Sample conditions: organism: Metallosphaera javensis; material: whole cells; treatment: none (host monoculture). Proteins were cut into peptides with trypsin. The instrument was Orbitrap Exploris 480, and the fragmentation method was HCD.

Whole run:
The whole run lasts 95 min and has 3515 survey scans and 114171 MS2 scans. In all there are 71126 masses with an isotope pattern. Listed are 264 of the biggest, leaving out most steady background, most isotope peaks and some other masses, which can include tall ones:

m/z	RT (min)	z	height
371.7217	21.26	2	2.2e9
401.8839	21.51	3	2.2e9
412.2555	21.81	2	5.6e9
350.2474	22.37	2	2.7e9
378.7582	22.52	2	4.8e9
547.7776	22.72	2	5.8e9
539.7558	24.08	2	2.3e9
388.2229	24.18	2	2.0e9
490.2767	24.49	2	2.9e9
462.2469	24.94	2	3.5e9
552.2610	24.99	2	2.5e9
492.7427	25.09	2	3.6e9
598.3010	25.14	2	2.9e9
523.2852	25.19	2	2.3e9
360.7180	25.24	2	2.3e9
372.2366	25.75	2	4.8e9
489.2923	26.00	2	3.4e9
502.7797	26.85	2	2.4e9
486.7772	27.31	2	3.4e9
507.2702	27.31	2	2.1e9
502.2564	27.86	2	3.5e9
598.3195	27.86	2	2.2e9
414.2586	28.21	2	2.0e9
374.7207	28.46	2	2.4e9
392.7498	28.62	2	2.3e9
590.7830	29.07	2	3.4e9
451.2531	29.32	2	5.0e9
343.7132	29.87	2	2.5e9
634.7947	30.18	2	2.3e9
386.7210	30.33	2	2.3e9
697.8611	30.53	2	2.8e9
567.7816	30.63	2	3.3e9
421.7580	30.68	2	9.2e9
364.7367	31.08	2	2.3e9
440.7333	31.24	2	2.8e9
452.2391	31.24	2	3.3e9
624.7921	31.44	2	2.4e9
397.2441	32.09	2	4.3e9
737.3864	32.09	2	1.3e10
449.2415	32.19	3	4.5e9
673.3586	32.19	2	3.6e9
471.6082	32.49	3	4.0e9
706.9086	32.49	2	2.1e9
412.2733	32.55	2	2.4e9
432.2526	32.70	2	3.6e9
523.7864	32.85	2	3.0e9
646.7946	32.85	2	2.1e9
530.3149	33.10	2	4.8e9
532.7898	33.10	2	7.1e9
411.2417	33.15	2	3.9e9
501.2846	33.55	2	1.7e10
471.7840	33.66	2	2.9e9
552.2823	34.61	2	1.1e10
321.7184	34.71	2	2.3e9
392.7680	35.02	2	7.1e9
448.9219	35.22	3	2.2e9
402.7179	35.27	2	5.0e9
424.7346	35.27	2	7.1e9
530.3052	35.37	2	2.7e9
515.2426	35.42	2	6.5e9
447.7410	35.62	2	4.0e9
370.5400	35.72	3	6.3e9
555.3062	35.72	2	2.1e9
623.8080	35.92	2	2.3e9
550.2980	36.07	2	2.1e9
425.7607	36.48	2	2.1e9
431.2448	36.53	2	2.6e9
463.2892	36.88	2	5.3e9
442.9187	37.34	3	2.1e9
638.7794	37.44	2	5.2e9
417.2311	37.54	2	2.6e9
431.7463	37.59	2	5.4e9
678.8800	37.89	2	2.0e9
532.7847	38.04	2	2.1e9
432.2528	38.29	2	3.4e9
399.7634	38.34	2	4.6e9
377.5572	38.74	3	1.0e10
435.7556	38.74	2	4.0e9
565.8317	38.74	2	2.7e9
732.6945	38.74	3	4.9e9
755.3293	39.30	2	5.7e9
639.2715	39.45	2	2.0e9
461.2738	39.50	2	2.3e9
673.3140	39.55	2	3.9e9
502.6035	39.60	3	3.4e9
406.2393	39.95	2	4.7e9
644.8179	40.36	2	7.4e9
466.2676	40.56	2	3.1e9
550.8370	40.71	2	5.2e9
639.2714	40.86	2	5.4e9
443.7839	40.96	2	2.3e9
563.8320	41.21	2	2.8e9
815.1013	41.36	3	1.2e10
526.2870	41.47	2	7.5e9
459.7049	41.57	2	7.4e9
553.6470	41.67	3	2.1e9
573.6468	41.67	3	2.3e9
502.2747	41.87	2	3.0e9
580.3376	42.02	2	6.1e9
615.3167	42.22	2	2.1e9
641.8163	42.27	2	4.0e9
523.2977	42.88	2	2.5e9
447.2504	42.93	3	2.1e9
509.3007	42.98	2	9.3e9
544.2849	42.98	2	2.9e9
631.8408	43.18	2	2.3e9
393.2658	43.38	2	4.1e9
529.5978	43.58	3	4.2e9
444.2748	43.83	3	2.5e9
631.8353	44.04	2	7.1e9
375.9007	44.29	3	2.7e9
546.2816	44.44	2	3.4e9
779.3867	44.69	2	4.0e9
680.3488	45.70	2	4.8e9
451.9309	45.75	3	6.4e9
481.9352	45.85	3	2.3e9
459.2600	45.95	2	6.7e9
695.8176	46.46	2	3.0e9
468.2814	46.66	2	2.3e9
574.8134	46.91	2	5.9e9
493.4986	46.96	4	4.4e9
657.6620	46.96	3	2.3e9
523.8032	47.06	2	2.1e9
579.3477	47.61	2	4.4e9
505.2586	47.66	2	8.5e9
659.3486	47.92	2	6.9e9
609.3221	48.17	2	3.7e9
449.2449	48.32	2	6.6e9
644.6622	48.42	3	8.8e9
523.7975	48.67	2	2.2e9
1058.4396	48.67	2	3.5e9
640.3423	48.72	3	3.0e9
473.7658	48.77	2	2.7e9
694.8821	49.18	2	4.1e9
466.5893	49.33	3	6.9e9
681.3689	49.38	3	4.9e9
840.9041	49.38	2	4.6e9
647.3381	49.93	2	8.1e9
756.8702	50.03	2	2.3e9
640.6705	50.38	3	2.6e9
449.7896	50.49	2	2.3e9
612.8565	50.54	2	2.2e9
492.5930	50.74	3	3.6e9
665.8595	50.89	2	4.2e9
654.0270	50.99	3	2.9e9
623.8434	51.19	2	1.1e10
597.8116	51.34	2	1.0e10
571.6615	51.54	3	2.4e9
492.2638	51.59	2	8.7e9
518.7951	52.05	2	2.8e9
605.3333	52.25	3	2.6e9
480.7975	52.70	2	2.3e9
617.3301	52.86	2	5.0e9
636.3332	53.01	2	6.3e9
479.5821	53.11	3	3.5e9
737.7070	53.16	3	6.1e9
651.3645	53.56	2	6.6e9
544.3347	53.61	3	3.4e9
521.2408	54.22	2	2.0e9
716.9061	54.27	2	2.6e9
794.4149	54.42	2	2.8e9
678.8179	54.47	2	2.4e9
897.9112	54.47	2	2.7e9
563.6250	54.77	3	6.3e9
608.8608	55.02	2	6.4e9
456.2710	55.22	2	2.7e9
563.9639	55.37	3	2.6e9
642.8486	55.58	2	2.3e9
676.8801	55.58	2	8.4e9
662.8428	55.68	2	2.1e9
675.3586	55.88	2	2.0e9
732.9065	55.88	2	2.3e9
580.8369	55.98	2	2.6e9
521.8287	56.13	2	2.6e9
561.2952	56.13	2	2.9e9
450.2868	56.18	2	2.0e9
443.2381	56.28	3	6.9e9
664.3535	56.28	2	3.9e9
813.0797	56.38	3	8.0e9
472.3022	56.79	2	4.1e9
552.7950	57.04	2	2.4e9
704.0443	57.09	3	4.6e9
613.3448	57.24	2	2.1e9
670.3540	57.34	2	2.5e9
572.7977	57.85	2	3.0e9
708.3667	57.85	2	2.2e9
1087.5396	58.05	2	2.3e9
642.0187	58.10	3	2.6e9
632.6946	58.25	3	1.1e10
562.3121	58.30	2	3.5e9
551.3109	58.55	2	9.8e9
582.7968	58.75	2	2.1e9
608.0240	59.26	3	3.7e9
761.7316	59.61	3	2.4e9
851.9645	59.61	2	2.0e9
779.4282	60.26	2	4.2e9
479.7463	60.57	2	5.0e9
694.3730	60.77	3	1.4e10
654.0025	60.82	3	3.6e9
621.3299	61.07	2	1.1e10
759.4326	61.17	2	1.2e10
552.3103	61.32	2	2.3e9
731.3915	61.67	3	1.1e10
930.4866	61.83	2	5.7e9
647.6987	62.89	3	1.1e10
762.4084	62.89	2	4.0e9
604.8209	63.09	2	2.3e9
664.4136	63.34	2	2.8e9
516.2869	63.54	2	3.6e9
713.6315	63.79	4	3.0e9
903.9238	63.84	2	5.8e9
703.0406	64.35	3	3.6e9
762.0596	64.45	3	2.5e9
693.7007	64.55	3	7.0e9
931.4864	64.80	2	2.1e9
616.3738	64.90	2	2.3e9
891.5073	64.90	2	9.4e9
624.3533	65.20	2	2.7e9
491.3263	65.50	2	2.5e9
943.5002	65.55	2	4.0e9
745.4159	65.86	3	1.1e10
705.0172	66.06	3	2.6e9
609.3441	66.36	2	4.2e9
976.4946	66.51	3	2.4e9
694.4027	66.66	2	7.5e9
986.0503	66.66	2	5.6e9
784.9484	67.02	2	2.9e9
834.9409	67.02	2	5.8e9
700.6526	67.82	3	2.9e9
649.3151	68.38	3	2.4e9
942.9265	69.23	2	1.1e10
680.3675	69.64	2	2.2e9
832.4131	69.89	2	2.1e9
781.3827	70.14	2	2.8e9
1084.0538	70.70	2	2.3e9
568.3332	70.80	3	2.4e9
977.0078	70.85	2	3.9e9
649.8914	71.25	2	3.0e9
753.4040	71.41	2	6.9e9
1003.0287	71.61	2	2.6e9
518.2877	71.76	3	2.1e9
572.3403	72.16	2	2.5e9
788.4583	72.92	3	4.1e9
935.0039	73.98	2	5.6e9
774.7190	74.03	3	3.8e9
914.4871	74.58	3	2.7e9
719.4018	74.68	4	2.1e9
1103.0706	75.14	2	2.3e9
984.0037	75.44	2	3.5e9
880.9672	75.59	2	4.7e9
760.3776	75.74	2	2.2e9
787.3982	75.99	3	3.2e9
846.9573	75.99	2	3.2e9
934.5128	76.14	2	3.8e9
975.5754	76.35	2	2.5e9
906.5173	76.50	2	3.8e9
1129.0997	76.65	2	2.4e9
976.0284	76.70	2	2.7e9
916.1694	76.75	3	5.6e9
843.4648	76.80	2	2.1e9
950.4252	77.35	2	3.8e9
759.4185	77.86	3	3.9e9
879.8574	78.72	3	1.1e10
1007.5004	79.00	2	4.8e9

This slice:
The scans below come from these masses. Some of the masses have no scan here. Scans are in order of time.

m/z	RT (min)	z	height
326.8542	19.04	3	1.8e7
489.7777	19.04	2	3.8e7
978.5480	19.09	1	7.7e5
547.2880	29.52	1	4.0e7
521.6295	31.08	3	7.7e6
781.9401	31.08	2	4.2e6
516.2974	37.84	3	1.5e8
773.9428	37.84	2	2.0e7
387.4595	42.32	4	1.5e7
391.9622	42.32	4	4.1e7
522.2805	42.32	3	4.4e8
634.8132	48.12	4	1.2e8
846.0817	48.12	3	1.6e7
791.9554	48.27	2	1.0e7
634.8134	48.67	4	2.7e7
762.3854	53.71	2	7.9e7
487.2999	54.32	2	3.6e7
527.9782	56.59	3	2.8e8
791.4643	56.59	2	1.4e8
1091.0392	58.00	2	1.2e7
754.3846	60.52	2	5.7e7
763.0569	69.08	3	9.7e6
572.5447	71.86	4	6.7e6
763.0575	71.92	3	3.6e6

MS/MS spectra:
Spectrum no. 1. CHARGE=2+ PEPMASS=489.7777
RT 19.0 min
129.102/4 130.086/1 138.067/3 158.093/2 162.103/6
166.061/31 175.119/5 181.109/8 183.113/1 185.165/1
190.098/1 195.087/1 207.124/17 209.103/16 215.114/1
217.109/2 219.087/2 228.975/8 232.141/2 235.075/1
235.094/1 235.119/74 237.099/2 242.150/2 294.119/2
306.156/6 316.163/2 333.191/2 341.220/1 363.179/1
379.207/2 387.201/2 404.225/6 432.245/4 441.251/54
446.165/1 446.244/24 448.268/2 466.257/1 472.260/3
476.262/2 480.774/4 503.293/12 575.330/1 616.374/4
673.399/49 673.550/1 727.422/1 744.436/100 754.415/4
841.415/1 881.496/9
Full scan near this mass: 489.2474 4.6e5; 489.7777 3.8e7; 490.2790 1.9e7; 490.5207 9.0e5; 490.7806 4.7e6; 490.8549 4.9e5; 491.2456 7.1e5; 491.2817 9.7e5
Likeliest peptide: PHAGLVATGR (0.99)
Labelled peaks: 158.093 is y1-NH3, 175.119 is y1, 181.109 is internal HA-CO, 207.124 is a2, 209.103 is internal HA, 215.114 is y2-NH3, 217.109 is b2-H2O, 232.141 is y2, 235.119 is b2, 242.150 is internal AGL, 306.156 is b3, 316.163 is y3-NH3, 333.191 is y3, 341.220 is internal AGLV, 363.179 is b4, 379.207 is internal HAGL, 387.201 is y4-NH3, 404.225 is y4, 432.245 is y9-H2O^2+, 441.251 is y9^2+, 448.268 is a5, 476.262 is b5, 480.774 is precursor-H2O^2+, 503.293 is y5, 575.330 is b6, 616.374 is y6, 673.399 is y7, 744.436 is y8, 881.496 is y9

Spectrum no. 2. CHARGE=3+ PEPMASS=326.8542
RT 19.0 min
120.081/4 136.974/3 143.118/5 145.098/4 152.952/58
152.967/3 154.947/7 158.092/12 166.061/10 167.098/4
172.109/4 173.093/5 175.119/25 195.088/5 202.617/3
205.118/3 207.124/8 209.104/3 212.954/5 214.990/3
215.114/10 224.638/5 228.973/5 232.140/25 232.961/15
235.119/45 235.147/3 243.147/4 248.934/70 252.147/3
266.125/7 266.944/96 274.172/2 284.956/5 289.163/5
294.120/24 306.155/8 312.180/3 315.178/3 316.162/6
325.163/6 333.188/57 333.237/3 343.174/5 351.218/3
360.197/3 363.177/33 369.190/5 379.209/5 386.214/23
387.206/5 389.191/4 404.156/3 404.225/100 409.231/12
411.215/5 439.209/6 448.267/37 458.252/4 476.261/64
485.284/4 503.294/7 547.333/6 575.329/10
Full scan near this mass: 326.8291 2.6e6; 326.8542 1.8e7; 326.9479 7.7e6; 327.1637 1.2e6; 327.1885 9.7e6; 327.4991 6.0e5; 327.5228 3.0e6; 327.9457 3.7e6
The same neutral mass as scan 1, at another charge and at about the same time. Recurring here: that scan's b4, b5, b6, y1, y2, y3, y4 and y5.
Likeliest peptide: PHAGLVATGR (0.99)
Labelled peaks: 145.098 is internal AT-CO, 158.092 is y1-NH3, 167.098 is y3^2+, 173.093 is internal AT, 175.119 is y1, 202.617 is y4^2+, 207.124 is a2, 209.104 is internal HA, 215.114 is y2-NH3, 232.140 is y2, 235.119 is b2, 243.147 is y5-H2O^2+, 266.125 is internal HAG, 306.155 is b3, 315.178 is y3-H2O, 316.162 is y3-NH3, 333.188 is y3, 363.177 is b4, 379.209 is internal HAGL, 386.214 is y4-H2O, 404.225 is y4, 448.267 is a5, 458.252 is b5-H2O, 476.261 is b5, 485.284 is y5-H2O, 503.294 is y5, 547.333 is a6, 575.329 is b6

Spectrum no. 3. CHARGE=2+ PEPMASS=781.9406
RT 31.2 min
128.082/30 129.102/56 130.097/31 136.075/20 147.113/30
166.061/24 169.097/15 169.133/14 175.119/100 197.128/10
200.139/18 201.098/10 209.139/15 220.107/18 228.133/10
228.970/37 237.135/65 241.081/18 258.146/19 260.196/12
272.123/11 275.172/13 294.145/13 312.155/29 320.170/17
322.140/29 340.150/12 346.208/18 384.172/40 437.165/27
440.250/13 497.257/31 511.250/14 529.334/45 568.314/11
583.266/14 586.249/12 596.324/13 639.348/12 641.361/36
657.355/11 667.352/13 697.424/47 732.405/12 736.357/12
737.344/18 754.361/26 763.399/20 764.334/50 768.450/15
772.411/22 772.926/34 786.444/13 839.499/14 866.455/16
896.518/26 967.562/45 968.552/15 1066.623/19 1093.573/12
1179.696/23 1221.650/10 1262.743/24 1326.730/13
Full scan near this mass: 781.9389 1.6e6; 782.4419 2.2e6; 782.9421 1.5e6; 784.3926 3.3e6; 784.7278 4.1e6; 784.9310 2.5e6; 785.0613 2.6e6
Likeliest peptide: VHM(ox)LVAGAAPAPATLK (0.99)
Labelled peaks: 129.102 is y1-H2O, 147.113 is y1, 209.139 is a2, 228.133 is internal VAG, 237.135 is b2, 260.196 is y2, 320.170 is b3-CH4SO, 384.172 is b3, 440.250 is y10-NH3^2+, 497.257 is b4, 529.334 is y5, 596.324 is b5, 667.352 is b6, 697.424 is y7, 732.405 is y15^2+, 768.450 is y8, 772.926 is precursor-H2O^2+, 839.499 is y9, 866.455 is b9, 896.518 is y10, 967.562 is y11, 1066.623 is y12, 1179.696 is y13, 1262.743 is y14-CH4SO, 1326.730 is y14

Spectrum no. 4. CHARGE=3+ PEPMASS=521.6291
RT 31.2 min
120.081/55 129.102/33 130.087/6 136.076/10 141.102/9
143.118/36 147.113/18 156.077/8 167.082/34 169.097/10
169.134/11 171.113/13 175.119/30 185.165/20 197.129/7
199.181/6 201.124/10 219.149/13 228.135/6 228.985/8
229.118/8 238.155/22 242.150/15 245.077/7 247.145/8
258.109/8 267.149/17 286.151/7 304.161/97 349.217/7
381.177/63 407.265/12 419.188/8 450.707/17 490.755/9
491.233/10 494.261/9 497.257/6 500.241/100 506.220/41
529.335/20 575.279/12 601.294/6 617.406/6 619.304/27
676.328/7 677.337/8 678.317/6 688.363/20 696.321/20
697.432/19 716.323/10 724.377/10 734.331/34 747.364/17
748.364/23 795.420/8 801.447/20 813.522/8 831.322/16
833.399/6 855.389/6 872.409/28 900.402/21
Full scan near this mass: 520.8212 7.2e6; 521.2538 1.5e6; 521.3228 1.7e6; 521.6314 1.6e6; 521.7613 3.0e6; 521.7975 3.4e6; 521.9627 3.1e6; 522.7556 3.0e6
The same neutral mass as scan 3, at another charge and at about the same time. Shared peaks include that scan's b4, y1, y5 and y7.
Likeliest peptide: VHM(ox)LVAGAAPAPATLK (0.90)
Labelled peaks: 129.102 is y1-H2O, 130.087 is y1-NH3, 147.113 is y1, 349.217 is y7^2+, 497.257 is b4, 529.335 is y5, 697.432 is y7, 724.377 is b7, 795.420 is b8

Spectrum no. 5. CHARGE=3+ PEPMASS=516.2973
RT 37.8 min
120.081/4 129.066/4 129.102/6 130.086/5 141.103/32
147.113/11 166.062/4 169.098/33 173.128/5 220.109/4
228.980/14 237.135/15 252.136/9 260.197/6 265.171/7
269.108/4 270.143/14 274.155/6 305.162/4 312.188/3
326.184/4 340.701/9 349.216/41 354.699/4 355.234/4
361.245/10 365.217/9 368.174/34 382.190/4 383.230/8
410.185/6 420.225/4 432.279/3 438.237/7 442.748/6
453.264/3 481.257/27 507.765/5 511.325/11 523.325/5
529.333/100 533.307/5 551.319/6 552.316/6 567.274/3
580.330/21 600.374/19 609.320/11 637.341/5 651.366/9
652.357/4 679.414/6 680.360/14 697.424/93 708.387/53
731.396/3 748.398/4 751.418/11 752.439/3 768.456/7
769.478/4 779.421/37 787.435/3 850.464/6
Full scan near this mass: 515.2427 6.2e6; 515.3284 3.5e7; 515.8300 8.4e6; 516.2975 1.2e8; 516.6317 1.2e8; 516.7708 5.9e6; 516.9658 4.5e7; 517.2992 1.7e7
Against scan 4, the neutral mass is about 16.00 Da lighter. Shared peaks include that scan's y1, y5, y7 and y7^2+. Shifted by that mass: that scan's b4 to 481.257, b7 to 708.387, b8 to 779.421.
Likeliest peptide: VHMLVAGAAPAPATLK (0.99)
Labelled peaks: 129.066 is internal AG, 129.102 is y1-H2O, 130.086 is y1-NH3, 141.103 is internal AP-CO, 147.113 is y1, 169.098 is internal AP, 237.135 is b2, 252.136 is internal PAT-H2O, 260.197 is y2, 265.171 is y5^2+, 269.108 is internal HM, 270.143 is internal PAT, 326.184 is b6^2+, 340.701 is y7-NH3^2+, 349.216 is y7^2+, 354.699 is b7^2+, 361.245 is y3, 368.174 is b3, 382.190 is internal HML, 383.230 is internal PATL, 432.279 is y4, 438.237 is internal PAPAT, 453.264 is a4, 481.257 is b4, 511.325 is y5-H2O, 529.333 is y5, 551.319 is internal PAPATL, 580.330 is b5, 600.374 is y6, 651.366 is b6, 679.414 is y7-H2O, 697.424 is y7, 708.387 is b7, 768.456 is y8, 779.421 is b8, 850.464 is b9

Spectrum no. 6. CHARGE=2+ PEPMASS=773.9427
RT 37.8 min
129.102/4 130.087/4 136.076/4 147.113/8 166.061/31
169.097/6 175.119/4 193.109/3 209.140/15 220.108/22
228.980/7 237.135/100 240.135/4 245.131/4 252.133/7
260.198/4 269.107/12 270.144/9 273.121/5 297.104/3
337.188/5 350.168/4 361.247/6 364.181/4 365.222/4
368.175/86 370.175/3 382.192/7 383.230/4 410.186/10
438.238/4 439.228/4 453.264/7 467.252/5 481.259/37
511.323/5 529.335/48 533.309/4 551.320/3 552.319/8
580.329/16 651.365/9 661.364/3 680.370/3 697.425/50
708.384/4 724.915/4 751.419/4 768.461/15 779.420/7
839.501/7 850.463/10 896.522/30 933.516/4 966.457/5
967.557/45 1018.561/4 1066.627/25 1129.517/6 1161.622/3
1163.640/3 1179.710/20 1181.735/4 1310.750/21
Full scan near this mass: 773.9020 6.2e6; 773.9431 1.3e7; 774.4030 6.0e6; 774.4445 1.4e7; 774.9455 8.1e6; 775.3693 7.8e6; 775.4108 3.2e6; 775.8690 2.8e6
Same neutral mass as scan 5, at another charge and at about the same time. The peaks in common include scan 5's b8, b9, y1, y2, y3, y5, y7 and y8.
Likeliest peptide: VHMLVAGAAPAPATLK (0.99)
Labelled peaks: 129.102 is y1-H2O, 130.087 is y1-NH3, 147.113 is y1, 169.097 is internal AP, 209.140 is a2, 237.135 is b2, 240.135 is internal AAP, 245.131 is internal ML, 252.133 is internal PAT-H2O, 260.198 is y2, 269.107 is internal HM, 270.144 is internal PAT, 337.188 is internal APAP, 350.168 is b3-H2O, 361.247 is y3, 368.175 is b3, 382.192 is internal HML, 383.230 is internal PATL, 438.238 is internal PAPAT, 453.264 is a4, 481.259 is b4, 511.323 is y5-H2O, 529.335 is y5, 551.320 is internal PAPATL, 580.329 is b5, 651.365 is b6, 697.425 is y7, 708.384 is b7, 768.461 is y8, 779.420 is b8, 839.501 is y9, 850.463 is b9, 896.522 is y10, 967.557 is y11, 1018.561 is b11, 1066.627 is y12, 1179.710 is y13, 1310.750 is y14

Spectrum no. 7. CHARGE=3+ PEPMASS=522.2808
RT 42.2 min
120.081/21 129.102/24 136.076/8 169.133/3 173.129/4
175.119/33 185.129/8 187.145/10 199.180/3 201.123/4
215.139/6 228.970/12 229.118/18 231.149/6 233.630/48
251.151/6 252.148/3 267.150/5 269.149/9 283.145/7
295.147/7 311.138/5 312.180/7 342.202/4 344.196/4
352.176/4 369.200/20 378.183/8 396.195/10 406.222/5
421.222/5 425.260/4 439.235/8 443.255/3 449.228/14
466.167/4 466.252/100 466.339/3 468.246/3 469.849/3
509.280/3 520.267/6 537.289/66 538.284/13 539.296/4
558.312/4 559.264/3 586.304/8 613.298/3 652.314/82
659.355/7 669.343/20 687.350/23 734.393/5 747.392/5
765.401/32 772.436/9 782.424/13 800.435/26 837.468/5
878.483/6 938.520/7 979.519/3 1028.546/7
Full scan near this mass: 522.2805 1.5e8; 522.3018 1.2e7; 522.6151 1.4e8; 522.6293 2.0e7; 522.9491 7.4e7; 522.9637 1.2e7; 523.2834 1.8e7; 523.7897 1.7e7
Likeliest peptide: KYFFTIIDAPGHR (0.99)
Labelled peaks: 120.081 is Imm-F, 136.076 is Imm-Y, 175.119 is y1, 187.145 is internal TI-CO, 201.123 is internal ID-CO, 215.139 is internal TI, 229.118 is internal ID, 233.630 is y4^2+, 267.150 is internal FF-CO, 269.149 is y5^2+, 283.145 is internal YF-CO, 295.147 is internal FF, 311.138 is internal YF, 312.180 is y2, 342.202 is internal IID, 352.176 is y3-NH3, 369.200 is y3, 378.183 is internal FFT-H2O, 396.195 is internal FFT, 421.222 is b3-H2O, 439.235 is b3, 449.228 is y4-NH3, 466.252 is y4, 520.267 is y5-NH3, 537.289 is y5, 558.312 is a4, 586.304 is b4, 652.314 is y6, 659.355 is a5, 669.343 is b5-H2O, 687.350 is b5, 747.392 is y7-H2O, 765.401 is y7, 772.436 is a6, 782.424 is b6-H2O, 800.435 is b6, 878.483 is y8, 1028.546 is b8

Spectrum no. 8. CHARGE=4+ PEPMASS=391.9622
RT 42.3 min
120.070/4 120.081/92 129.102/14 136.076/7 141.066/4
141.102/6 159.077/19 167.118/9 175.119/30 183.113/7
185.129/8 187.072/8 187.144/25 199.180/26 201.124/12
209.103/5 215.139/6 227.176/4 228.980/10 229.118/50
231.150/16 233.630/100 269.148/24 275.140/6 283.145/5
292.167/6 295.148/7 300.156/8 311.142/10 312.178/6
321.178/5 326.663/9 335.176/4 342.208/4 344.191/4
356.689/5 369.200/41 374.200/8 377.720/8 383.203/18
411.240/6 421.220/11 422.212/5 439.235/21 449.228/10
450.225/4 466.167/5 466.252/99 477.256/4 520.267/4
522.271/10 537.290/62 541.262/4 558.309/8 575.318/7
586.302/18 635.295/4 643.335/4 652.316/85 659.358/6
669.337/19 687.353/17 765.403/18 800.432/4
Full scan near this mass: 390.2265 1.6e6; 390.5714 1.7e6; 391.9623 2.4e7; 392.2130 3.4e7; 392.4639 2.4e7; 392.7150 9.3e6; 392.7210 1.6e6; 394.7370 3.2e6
Same neutral mass as scan 7, in a different charge state and at about the same time. Recurring here: that scan's y2, y3, y4, y4^2+, y5, y5^2+, y6 and y7.
Likeliest peptide: KYFFTIIDAPGHR (0.99)
Labelled peaks: 120.081 is Imm-F, 136.076 is Imm-Y, 159.077 is internal DA-CO, 175.119 is y1, 187.072 is internal DA, 187.144 is internal TI-CO, 199.180 is internal II-CO, 201.124 is internal ID-CO, 215.139 is internal TI, 227.176 is internal II, 229.118 is internal ID, 233.630 is y4^2+, 269.148 is y5^2+, 275.140 is b2-NH3, 283.145 is internal YF-CO, 292.167 is b2, 295.148 is y2-NH3, 300.156 is internal IDA, 311.142 is internal YF, 312.178 is y2, 326.663 is y6^2+, 335.176 is b5-H2O^2+, 369.200 is y3, 374.200 is y7-H2O^2+, 383.203 is y7^2+, 411.240 is a3, 421.220 is b3-H2O, 422.212 is b3-NH3, 439.235 is b3, 449.228 is y4-NH3, 466.252 is y4, 520.267 is y5-NH3, 537.290 is y5, 558.309 is a4, 586.302 is b4, 635.295 is y6-NH3, 652.316 is y6, 659.358 is a5, 669.337 is b5-H2O, 687.353 is b5, 765.403 is y7, 800.432 is b6

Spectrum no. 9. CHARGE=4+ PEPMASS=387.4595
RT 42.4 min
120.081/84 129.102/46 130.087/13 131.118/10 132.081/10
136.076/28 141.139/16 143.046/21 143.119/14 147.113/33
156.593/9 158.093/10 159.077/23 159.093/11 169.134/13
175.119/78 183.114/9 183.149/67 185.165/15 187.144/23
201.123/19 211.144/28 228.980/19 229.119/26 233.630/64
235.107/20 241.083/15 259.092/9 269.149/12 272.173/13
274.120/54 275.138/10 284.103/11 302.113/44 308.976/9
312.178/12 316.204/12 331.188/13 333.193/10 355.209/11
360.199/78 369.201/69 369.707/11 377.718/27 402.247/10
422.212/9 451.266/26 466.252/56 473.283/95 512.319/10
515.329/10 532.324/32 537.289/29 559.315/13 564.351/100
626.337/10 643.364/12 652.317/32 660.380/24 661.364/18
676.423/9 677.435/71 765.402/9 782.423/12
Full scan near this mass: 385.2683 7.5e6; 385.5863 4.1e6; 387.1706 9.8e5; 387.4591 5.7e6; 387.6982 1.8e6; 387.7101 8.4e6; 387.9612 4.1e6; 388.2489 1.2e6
Relative to scan 8, this peptide measures about 18.01 Da lighter. Recurring here: that scan's y2, y3, y4, y4^2+, y5, y5^2+, y6 and y7. Moved by the same mass: scan 8's b6 to 782.423.
Likeliest peptide: KYFFT(-h2o)IIDAPGHR (0.85)
Labelled peaks: 120.081 is Imm-F, 136.076 is Imm-Y, 156.593 is y2^2+, 158.093 is y1-NH3, 175.119 is y1, 233.630 is y4^2+, 269.149 is y5^2+, 275.138 is b2-NH3, 312.178 is y2, 369.201 is y3, 422.212 is b3-NH3, 466.252 is y4, 537.289 is y5, 652.317 is y6, 765.402 is y7, 782.423 is b6

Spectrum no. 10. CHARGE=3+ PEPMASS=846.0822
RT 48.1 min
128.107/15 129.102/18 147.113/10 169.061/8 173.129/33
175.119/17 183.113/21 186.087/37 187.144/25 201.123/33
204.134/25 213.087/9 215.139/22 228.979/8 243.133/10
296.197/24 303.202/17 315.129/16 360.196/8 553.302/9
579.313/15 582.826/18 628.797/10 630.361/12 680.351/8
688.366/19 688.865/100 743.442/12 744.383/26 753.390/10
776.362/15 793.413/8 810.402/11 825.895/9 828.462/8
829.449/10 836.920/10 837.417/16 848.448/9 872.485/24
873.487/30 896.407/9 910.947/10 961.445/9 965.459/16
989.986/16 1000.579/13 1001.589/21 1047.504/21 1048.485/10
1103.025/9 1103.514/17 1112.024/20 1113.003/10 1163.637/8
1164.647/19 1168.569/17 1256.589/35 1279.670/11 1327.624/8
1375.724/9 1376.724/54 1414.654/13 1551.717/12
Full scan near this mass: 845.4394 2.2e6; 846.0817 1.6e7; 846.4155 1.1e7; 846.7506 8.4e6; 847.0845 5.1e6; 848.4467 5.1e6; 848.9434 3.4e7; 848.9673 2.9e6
Likeliest peptide: VTLEDGTGLVHSAPGHGDVDFEVGK (0.99)
Labelled peaks: 129.102 is y1-H2O, 147.113 is y1, 173.129 is a2, 183.113 is b2-H2O, 201.123 is b2, 204.134 is y2, 296.197 is b3-H2O, 303.202 is y3, 579.313 is y5, 628.797 is y12^2+, 680.351 is b14-H2O^2+, 776.362 is y15^2+, 793.413 is y7, 825.895 is y16^2+, 910.947 is y18^2+, 965.459 is y9, 989.986 is y20^2+, 1047.504 is y21^2+, 1103.025 is y22-H2O^2+, 1103.514 is y22-NH3^2+, 1112.024 is y22^2+, 1168.569 is y23^2+, 1256.589 is y12, 1327.624 is y13, 1414.654 is y14, 1551.717 is y15

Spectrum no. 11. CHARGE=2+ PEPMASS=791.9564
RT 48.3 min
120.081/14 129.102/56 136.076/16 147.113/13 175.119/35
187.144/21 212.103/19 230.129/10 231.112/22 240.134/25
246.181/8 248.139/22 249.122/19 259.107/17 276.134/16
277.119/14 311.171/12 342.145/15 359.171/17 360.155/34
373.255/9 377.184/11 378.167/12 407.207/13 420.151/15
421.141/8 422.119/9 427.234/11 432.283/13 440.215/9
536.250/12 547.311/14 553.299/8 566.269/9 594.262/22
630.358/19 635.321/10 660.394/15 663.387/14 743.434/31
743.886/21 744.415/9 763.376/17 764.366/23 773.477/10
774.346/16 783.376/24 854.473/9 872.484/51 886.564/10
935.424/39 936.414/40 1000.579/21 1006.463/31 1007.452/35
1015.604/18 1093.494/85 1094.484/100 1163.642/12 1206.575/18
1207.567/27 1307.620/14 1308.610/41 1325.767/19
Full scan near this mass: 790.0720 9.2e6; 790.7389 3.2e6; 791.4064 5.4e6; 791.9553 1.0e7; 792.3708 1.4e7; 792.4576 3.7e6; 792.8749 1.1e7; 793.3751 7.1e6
Likeliest peptide: EKPNVELILN(deam)SVVK (0.90)
Labelled peaks: 129.102 is y1-H2O, 147.113 is y1, 240.134 is b2-H2O, 246.181 is y2, 432.283 is y4, 547.311 is y5, 660.394 is y6, 663.387 is y12^2+, 773.477 is y7, 886.564 is y8, 1015.604 is y9, 1325.767 is y12

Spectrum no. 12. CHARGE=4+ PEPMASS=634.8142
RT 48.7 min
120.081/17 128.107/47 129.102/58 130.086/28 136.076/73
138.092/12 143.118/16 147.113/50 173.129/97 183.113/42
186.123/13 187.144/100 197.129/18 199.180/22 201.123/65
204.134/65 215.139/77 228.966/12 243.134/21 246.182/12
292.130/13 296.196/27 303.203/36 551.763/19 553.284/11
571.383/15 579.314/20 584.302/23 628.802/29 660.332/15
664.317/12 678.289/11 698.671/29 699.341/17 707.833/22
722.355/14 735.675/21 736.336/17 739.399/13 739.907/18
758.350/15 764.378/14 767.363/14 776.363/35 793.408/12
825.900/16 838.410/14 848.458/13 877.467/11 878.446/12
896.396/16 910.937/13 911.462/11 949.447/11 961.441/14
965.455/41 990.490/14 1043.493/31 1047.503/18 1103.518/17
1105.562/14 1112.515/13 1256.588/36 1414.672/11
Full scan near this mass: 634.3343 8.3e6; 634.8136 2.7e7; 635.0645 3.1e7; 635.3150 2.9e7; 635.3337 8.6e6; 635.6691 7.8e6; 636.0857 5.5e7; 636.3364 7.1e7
Same neutral mass as scan 10, at another charge. The peaks in common include that scan's y7, y9, y12, y12^2+, y14, y15^2+, y16^2+ and y21^2+.
Likeliest peptide: VTLEDGTGLVHSAPGHGDVDFEVGK (0.99)
Labelled peaks: 120.081 is Imm-F, 129.102 is y1-H2O, 130.086 is y1-NH3, 147.113 is y1, 173.129 is a2, 183.113 is b2-H2O, 186.123 is y2-H2O, 187.144 is internal TL-CO, 197.129 is internal TL-H2O, 201.123 is b2, 204.134 is y2, 215.139 is internal TL, 243.134 is internal LE, 296.196 is b3-H2O, 303.203 is y3, 551.763 is y10^2+, 579.314 is y5, 628.802 is y12^2+, 660.332 is y20^3+, 664.317 is y13^2+, 698.671 is y21^3+, 707.833 is y14^2+, 767.363 is y15-H2O^2+, 776.363 is y15^2+, 793.408 is y7, 825.900 is y16^2+, 965.455 is y9, 1047.503 is y21^2+, 1103.518 is y22-NH3^2+, 1256.588 is y12, 1414.672 is y14

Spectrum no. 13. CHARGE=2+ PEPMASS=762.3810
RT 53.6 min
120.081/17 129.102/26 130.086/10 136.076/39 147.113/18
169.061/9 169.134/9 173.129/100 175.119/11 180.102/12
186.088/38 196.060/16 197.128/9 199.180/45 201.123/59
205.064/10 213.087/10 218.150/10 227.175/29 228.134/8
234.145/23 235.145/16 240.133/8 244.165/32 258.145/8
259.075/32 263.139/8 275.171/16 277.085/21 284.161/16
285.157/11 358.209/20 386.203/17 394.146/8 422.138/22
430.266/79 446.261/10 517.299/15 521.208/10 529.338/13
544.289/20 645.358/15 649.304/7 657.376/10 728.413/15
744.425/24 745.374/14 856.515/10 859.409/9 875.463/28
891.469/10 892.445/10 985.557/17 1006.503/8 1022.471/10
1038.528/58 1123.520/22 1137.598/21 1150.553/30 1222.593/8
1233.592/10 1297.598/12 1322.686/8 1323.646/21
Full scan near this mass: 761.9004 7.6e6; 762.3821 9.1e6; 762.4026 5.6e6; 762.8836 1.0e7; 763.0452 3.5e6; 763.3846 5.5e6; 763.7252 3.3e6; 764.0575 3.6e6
Likeliest peptide: ILM(ox)GSDYAIWNPK (0.99)
Labelled peaks: 129.102 is y1-H2O, 130.086 is y1-NH3, 136.076 is Imm-Y, 147.113 is y1, 199.180 is a2, 227.175 is b2, 244.165 is y2, 358.209 is y3, 544.289 is y4, 649.304 is y11^2+, 657.376 is y5, 728.413 is y6, 891.469 is y7, 1006.503 is y8, 1150.553 is y10, 1233.592 is y11-CH4SO, 1297.598 is y11
Looks chimeric with: TVTVTYNPYYFR (2+), giving 175.119 is y1, 201.123 is b2, 745.374 is y5, 859.409 is y6, 1022.471 is y7, 1123.520 is y8, 1222.593 is y9, 1323.646 is y10

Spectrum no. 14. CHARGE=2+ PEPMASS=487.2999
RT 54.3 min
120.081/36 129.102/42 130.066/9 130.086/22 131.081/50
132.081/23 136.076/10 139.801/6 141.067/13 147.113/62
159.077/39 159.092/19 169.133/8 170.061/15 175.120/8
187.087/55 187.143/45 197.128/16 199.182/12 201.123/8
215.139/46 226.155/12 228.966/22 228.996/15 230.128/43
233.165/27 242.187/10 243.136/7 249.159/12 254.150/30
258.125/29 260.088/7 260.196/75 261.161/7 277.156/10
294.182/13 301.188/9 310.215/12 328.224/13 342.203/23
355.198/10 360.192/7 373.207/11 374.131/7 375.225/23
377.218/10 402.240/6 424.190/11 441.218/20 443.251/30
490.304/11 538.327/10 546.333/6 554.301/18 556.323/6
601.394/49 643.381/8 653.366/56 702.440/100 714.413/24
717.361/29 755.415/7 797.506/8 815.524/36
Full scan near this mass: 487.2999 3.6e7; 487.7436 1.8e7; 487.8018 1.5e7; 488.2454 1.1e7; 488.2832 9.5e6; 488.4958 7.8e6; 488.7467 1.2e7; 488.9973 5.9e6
Likeliest peptide: GTLTILDIK (0.99)
Labelled peaks: 129.102 is y1-H2O, 130.086 is y1-NH3, 131.081 is a2, 141.067 is b2-H2O, 147.113 is y1, 159.077 is b2, 242.187 is y2-H2O, 254.150 is b3-H2O, 260.196 is y2, 310.215 is internal LTI-H2O, 328.224 is internal LTI, 342.203 is internal ILD, 355.198 is b4-H2O, 373.207 is b4, 375.225 is y3, 443.251 is internal TILD, 601.394 is y5, 702.440 is y6, 714.413 is b7, 797.506 is y7-H2O, 815.524 is y7

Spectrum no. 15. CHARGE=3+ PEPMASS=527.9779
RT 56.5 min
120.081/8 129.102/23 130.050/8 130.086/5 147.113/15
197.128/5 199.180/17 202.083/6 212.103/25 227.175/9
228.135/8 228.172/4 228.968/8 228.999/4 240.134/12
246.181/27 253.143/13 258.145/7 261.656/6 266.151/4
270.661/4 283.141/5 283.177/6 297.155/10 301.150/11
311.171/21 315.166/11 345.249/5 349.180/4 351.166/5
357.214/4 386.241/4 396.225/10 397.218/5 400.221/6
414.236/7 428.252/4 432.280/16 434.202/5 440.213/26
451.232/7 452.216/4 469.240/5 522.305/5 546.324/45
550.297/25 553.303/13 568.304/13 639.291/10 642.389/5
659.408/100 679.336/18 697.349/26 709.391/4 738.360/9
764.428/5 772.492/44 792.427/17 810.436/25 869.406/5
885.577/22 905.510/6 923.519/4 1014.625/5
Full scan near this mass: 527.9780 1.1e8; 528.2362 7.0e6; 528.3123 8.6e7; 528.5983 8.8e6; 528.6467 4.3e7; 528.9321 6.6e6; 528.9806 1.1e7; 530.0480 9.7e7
Relative to scan 11, this peptide measures about 0.99 Da lighter. Shared peaks include that scan's y1, y2 and y4. Shifted by that mass: that scan's y5 to 546.324, y6 to 659.408, y7 to 772.492, y8 to 885.577, y9 to 1014.625.
Likeliest peptide: EKPNVELILNSVVK (0.99)
Labelled peaks: 129.102 is y1-H2O, 130.086 is y1-NH3, 147.113 is y1, 199.180 is internal LI-CO, 202.083 is internal NS, 212.103 is internal PN, 227.175 is internal LI, 228.135 is internal LN, 228.172 is y2-H2O, 240.134 is b2-H2O, 246.181 is y2, 258.145 is b2, 283.141 is internal NSV-H2O, 297.155 is internal LNS-H2O, 301.150 is internal NSV, 311.171 is internal PNV, 315.166 is internal LNS, 345.249 is y3, 349.180 is b6^2+, 400.221 is internal NSVV, 414.236 is internal LNSV, 428.252 is internal ILNS, 432.280 is y4, 440.213 is internal PNVE, 451.232 is b4-H2O, 452.216 is b4-NH3, 469.240 is b4, 522.305 is precursor-NH3^3+, 546.324 is y5, 550.297 is b5-H2O, 568.304 is b5, 659.408 is y6, 679.336 is b6-H2O, 697.349 is b6, 772.492 is y7, 792.427 is b7-H2O, 810.436 is b7, 885.577 is y8, 905.510 is b8-H2O, 923.519 is b8, 1014.625 is y9

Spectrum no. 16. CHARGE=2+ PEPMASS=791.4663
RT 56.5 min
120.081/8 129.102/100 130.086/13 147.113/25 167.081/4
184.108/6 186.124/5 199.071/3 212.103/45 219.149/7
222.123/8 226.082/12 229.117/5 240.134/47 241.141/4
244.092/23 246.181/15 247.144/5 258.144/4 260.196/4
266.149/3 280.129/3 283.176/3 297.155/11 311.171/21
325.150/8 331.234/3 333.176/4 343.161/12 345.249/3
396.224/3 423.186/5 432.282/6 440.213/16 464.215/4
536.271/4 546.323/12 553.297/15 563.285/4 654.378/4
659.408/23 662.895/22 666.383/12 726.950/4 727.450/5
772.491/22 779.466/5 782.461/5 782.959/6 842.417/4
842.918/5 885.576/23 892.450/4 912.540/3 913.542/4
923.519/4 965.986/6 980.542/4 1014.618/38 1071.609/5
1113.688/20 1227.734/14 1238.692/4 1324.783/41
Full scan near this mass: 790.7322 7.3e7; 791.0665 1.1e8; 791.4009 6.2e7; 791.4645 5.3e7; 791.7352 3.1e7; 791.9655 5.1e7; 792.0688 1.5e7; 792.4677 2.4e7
Same neutral mass as scan 15, at another charge and at about the same time. Shared peaks include scan 15's y2, y3, y4, y5, y6, y7, y8 and y9.
Likeliest peptide: EKPNVELILNSVVK (0.99)
Labelled peaks: 129.102 is y1-H2O, 130.086 is y1-NH3, 147.113 is y1, 184.108 is internal PN-CO, 212.103 is internal PN, 229.117 is internal VE, 240.134 is b2-H2O, 246.181 is y2, 258.144 is b2, 311.171 is internal PNV, 325.150 is internal NVE-H2O, 343.161 is internal NVE, 345.249 is y3, 432.282 is y4, 440.213 is internal PNVE, 546.323 is y5, 553.297 is internal PNVEL, 654.378 is y12-NH3^2+, 659.408 is y6, 662.895 is y12^2+, 666.383 is internal PNVELI, 772.491 is y7, 782.461 is precursor-H2O^2+, 782.959 is precursor-H2O^2+ iso1, 885.576 is y8, 923.519 is b8, 1014.618 is y9, 1113.688 is y10, 1227.734 is y11, 1324.783 is y12

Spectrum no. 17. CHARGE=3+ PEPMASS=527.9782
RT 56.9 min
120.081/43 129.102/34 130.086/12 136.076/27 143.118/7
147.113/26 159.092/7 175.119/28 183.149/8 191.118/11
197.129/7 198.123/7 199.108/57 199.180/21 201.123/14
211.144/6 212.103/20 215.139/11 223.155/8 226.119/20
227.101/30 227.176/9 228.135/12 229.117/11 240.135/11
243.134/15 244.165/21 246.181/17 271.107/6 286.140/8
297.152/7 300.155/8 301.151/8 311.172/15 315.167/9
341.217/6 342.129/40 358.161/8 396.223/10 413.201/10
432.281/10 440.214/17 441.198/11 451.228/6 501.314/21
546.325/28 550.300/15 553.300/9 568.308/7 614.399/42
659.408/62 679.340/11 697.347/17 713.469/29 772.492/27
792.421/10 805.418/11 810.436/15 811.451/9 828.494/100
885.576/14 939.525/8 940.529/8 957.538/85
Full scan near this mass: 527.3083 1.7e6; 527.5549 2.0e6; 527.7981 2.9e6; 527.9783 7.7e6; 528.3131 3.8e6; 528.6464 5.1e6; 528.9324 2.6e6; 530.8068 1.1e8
The same precursor as scan 15 and at about the same time. Shared peaks include scan 15's b7, y1, y2, y4, y5, y6, y7 and y8.
Likeliest peptide: EKPNVELILNSVVK (0.99)
Labelled peaks: 129.102 is y1-H2O, 130.086 is y1-NH3, 147.113 is y1, 226.119 is b4-H2O^2+, 240.135 is b2-H2O, 246.181 is y2, 301.151 is internal NSV, 311.172 is internal PNV, 315.167 is internal LNS, 341.217 is internal ILN, 432.281 is y4, 440.214 is internal PNVE, 451.228 is b4-H2O, 546.325 is y5, 550.300 is b5-H2O, 553.300 is internal PNVEL, 568.308 is b5, 659.408 is y6, 679.340 is b6-H2O, 697.347 is b6, 772.492 is y7, 792.421 is b7-H2O, 810.436 is b7, 885.576 is y8

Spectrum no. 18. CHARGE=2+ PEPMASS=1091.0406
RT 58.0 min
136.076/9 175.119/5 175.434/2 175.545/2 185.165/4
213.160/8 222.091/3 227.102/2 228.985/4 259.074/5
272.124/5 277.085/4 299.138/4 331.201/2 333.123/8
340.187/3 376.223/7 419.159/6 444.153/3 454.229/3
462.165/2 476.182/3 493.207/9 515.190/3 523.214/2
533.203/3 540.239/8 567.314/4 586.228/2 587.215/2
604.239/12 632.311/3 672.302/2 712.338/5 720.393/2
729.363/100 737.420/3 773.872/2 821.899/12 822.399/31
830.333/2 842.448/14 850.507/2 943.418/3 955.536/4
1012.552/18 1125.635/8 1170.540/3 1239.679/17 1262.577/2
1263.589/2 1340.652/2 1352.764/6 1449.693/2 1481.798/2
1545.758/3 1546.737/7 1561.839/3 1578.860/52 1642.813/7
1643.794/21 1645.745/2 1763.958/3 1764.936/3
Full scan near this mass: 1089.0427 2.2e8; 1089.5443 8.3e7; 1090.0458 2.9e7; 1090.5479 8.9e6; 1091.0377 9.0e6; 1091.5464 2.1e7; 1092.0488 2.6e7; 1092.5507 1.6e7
Likeliest peptide: LVYYPPSVEEASGESADIVR (0.65)
Labelled peaks: 136.076 is Imm-Y, 175.119 is y1, 185.165 is a2, 213.160 is b2, 376.223 is b3, 821.899 is y16^2+, 1262.577 is y12, 1263.589 is y12 iso1

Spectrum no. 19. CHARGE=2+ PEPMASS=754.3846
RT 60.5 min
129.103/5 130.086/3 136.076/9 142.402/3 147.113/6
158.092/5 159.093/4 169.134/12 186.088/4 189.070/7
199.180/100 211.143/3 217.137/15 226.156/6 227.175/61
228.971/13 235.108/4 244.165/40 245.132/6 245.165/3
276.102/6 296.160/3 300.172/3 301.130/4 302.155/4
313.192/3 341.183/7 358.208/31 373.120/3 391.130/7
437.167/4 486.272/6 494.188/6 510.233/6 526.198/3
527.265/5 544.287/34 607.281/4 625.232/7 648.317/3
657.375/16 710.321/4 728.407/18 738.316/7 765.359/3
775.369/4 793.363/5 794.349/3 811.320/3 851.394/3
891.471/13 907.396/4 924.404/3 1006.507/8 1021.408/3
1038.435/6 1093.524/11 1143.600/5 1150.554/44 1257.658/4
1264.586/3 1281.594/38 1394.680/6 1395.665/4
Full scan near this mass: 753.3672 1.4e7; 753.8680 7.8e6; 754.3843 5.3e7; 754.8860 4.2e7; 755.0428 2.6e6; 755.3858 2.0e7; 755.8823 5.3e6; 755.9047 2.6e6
Relative to scan 13, the neutral mass is about 15.99 Da lighter. Recurring here: that scan's y1, y2, y3, y4, y5, y6, y7 and y8. Moved by the same mass: that scan's y11 to 1281.594.
Likeliest peptide: ILMGSDYAIWNPK (0.99)
Labelled peaks: 129.103 is y1-H2O, 130.086 is y1-NH3, 136.076 is Imm-Y, 147.113 is y1, 159.093 is Imm-W, 189.070 is internal MG, 199.180 is a2, 217.137 is internal LM-CO, 226.156 is y2-H2O, 227.175 is b2, 235.108 is internal YA, 244.165 is y2, 245.132 is internal LM, 276.102 is internal MGS, 300.172 is internal IW, 301.130 is internal WN, 302.155 is internal LMG, 341.183 is y3-NH3, 358.208 is y3, 391.130 is internal MGSD, 437.167 is internal SDYA, 527.265 is y4-NH3, 544.287 is y4, 657.375 is y5, 728.407 is y6, 851.394 is b8, 891.471 is y7, 1006.507 is y8, 1093.524 is y9, 1150.554 is b10, 1264.586 is b11, 1281.594 is y11, 1394.680 is y12

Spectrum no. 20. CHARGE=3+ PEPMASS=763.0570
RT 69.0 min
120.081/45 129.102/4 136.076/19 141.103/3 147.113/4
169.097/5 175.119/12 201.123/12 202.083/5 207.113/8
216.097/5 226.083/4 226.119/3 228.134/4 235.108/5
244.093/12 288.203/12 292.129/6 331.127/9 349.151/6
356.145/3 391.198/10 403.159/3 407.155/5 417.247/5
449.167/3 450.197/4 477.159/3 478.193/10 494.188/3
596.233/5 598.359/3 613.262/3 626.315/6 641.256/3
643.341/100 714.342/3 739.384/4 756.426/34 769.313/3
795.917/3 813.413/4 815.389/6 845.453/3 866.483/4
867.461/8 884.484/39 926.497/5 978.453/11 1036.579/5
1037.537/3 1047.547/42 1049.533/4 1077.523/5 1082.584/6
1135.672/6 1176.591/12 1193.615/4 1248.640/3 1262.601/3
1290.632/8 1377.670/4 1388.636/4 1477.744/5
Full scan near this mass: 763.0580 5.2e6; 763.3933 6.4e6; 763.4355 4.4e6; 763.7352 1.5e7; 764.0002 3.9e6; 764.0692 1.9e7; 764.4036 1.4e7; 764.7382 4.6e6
Likeliest peptide: DDRVIDTYVQGVLSHVDVEK (0.90)
Labelled peaks: 129.102 is y1-H2O, 136.076 is Imm-Y, 147.113 is y1, 235.108 is b4-NH3^2+, 714.342 is b6, 813.413 is y7, 815.389 is b7, 926.497 is y8, 978.453 is b8, 1049.533 is a9, 1077.523 is b9, 1082.584 is y10, 1193.615 is y11-NH3, 1262.601 is b11

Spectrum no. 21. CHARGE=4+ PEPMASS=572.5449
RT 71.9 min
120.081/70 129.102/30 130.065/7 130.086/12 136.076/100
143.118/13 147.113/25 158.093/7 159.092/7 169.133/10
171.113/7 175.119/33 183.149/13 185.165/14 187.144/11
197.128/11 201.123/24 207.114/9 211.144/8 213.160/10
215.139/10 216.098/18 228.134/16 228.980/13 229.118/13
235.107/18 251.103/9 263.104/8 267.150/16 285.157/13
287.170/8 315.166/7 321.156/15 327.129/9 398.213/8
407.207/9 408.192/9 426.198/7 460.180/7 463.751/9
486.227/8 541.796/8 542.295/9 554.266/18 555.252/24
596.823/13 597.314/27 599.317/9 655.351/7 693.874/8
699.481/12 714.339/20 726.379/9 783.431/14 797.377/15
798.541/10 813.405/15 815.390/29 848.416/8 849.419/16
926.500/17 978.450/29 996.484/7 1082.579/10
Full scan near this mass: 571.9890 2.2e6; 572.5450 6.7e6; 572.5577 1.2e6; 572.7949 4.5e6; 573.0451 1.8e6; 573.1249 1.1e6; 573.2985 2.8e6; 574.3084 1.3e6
Same neutral mass as scan 20, at another charge, but 3 min later. The peaks in common include that scan's b6, b7, b8, y1, y7, y8 and y10.
Likeliest peptide: DDRVIDTYVQGVLSHVDVEK (0.99)
Labelled peaks: 129.102 is y1-H2O, 130.086 is y1-NH3, 136.076 is Imm-Y, 147.113 is y1, 185.165 is internal VI-CO, 201.123 is internal LS, 213.160 is internal VI, 228.134 is internal VQ, 229.118 is internal ID, 235.107 is b4-NH3^2+, 285.157 is internal VQG, 407.207 is y7^2+, 408.192 is b7^2+, 463.751 is y8^2+, 486.227 is b4, 541.796 is y10^2+, 542.295 is y10^2+ iso1, 596.823 is y11-H2O^2+, 597.314 is y11-NH3^2+, 599.317 is b5, 655.351 is y12^2+, 714.339 is b6, 726.379 is y6, 797.377 is b7-H2O, 813.405 is y7, 815.390 is b7, 926.500 is y8, 978.450 is b8, 1082.579 is y10

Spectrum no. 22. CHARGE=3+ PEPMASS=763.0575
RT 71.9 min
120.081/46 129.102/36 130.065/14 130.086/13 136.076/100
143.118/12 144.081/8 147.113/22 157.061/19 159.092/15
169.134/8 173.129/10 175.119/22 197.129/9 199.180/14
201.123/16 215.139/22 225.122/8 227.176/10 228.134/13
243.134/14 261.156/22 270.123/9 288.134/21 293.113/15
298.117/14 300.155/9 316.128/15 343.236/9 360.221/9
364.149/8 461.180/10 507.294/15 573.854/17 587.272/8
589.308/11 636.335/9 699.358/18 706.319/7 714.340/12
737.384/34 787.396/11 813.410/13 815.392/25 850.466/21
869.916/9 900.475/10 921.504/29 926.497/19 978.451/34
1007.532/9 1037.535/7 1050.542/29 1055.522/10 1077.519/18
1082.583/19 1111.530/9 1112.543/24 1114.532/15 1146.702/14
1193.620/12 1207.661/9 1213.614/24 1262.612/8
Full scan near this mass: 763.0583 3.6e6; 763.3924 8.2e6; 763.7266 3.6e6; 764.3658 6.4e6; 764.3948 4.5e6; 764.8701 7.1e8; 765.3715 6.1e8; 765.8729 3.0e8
Same neutral mass as scan 21, at another charge and at about the same time. The peaks in common include scan 21's b6, b7, b8, y1, y7, y8 and y10.
Likeliest peptide: DDRVIDTYVQGVLSHVDVEK (0.99)
Labelled peaks: 129.102 is y1-H2O, 130.086 is y1-NH3, 136.076 is Imm-Y, 147.113 is y1, 300.155 is b5^2+, 589.308 is y5, 714.340 is b6, 787.396 is a7, 813.410 is y7, 815.392 is b7, 926.497 is y8, 978.451 is b8, 1077.519 is b9, 1082.583 is y10, 1193.620 is y11-NH3, 1262.612 is b11

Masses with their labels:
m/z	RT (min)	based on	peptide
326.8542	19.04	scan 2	PHAGLVATGR
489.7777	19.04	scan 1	PHAGLVATGR
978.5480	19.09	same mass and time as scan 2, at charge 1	PHAGLVATGR
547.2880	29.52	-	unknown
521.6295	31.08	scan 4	VHM(ox)LVAGAAPAPATLK
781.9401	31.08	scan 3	VHM(ox)LVAGAAPAPATLK
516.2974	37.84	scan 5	VHMLVAGAAPAPATLK
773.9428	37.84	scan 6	VHMLVAGAAPAPATLK
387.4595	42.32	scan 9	KYFFT(-h2o)IIDAPGHR
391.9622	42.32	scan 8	KYFFTIIDAPGHR
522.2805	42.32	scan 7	KYFFTIIDAPGHR
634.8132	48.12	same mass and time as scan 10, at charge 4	VTLEDGTGLVHSAPGHGDVDFEVGK
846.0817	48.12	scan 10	VTLEDGTGLVHSAPGHGDVDFEVGK
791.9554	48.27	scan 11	EKPNVELILN(deam)SVVK
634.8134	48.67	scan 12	VTLEDGTGLVHSAPGHGDVDFEVGK
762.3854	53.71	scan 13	ILM(ox)GSDYAIWNPK
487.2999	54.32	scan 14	GTLTILDIK
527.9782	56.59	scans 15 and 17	EKPNVELILNSVVK
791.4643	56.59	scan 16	EKPNVELILNSVVK
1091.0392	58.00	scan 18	LVYYPPSVEEASGESADIVR (uncertain)
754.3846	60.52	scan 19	ILMGSDYAIWNPK
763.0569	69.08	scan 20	DDRVIDTYVQGVLSHVDVEK
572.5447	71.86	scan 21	DDRVIDTYVQGVLSHVDVEK
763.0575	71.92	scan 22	DDRVIDTYVQGVLSHVDVEK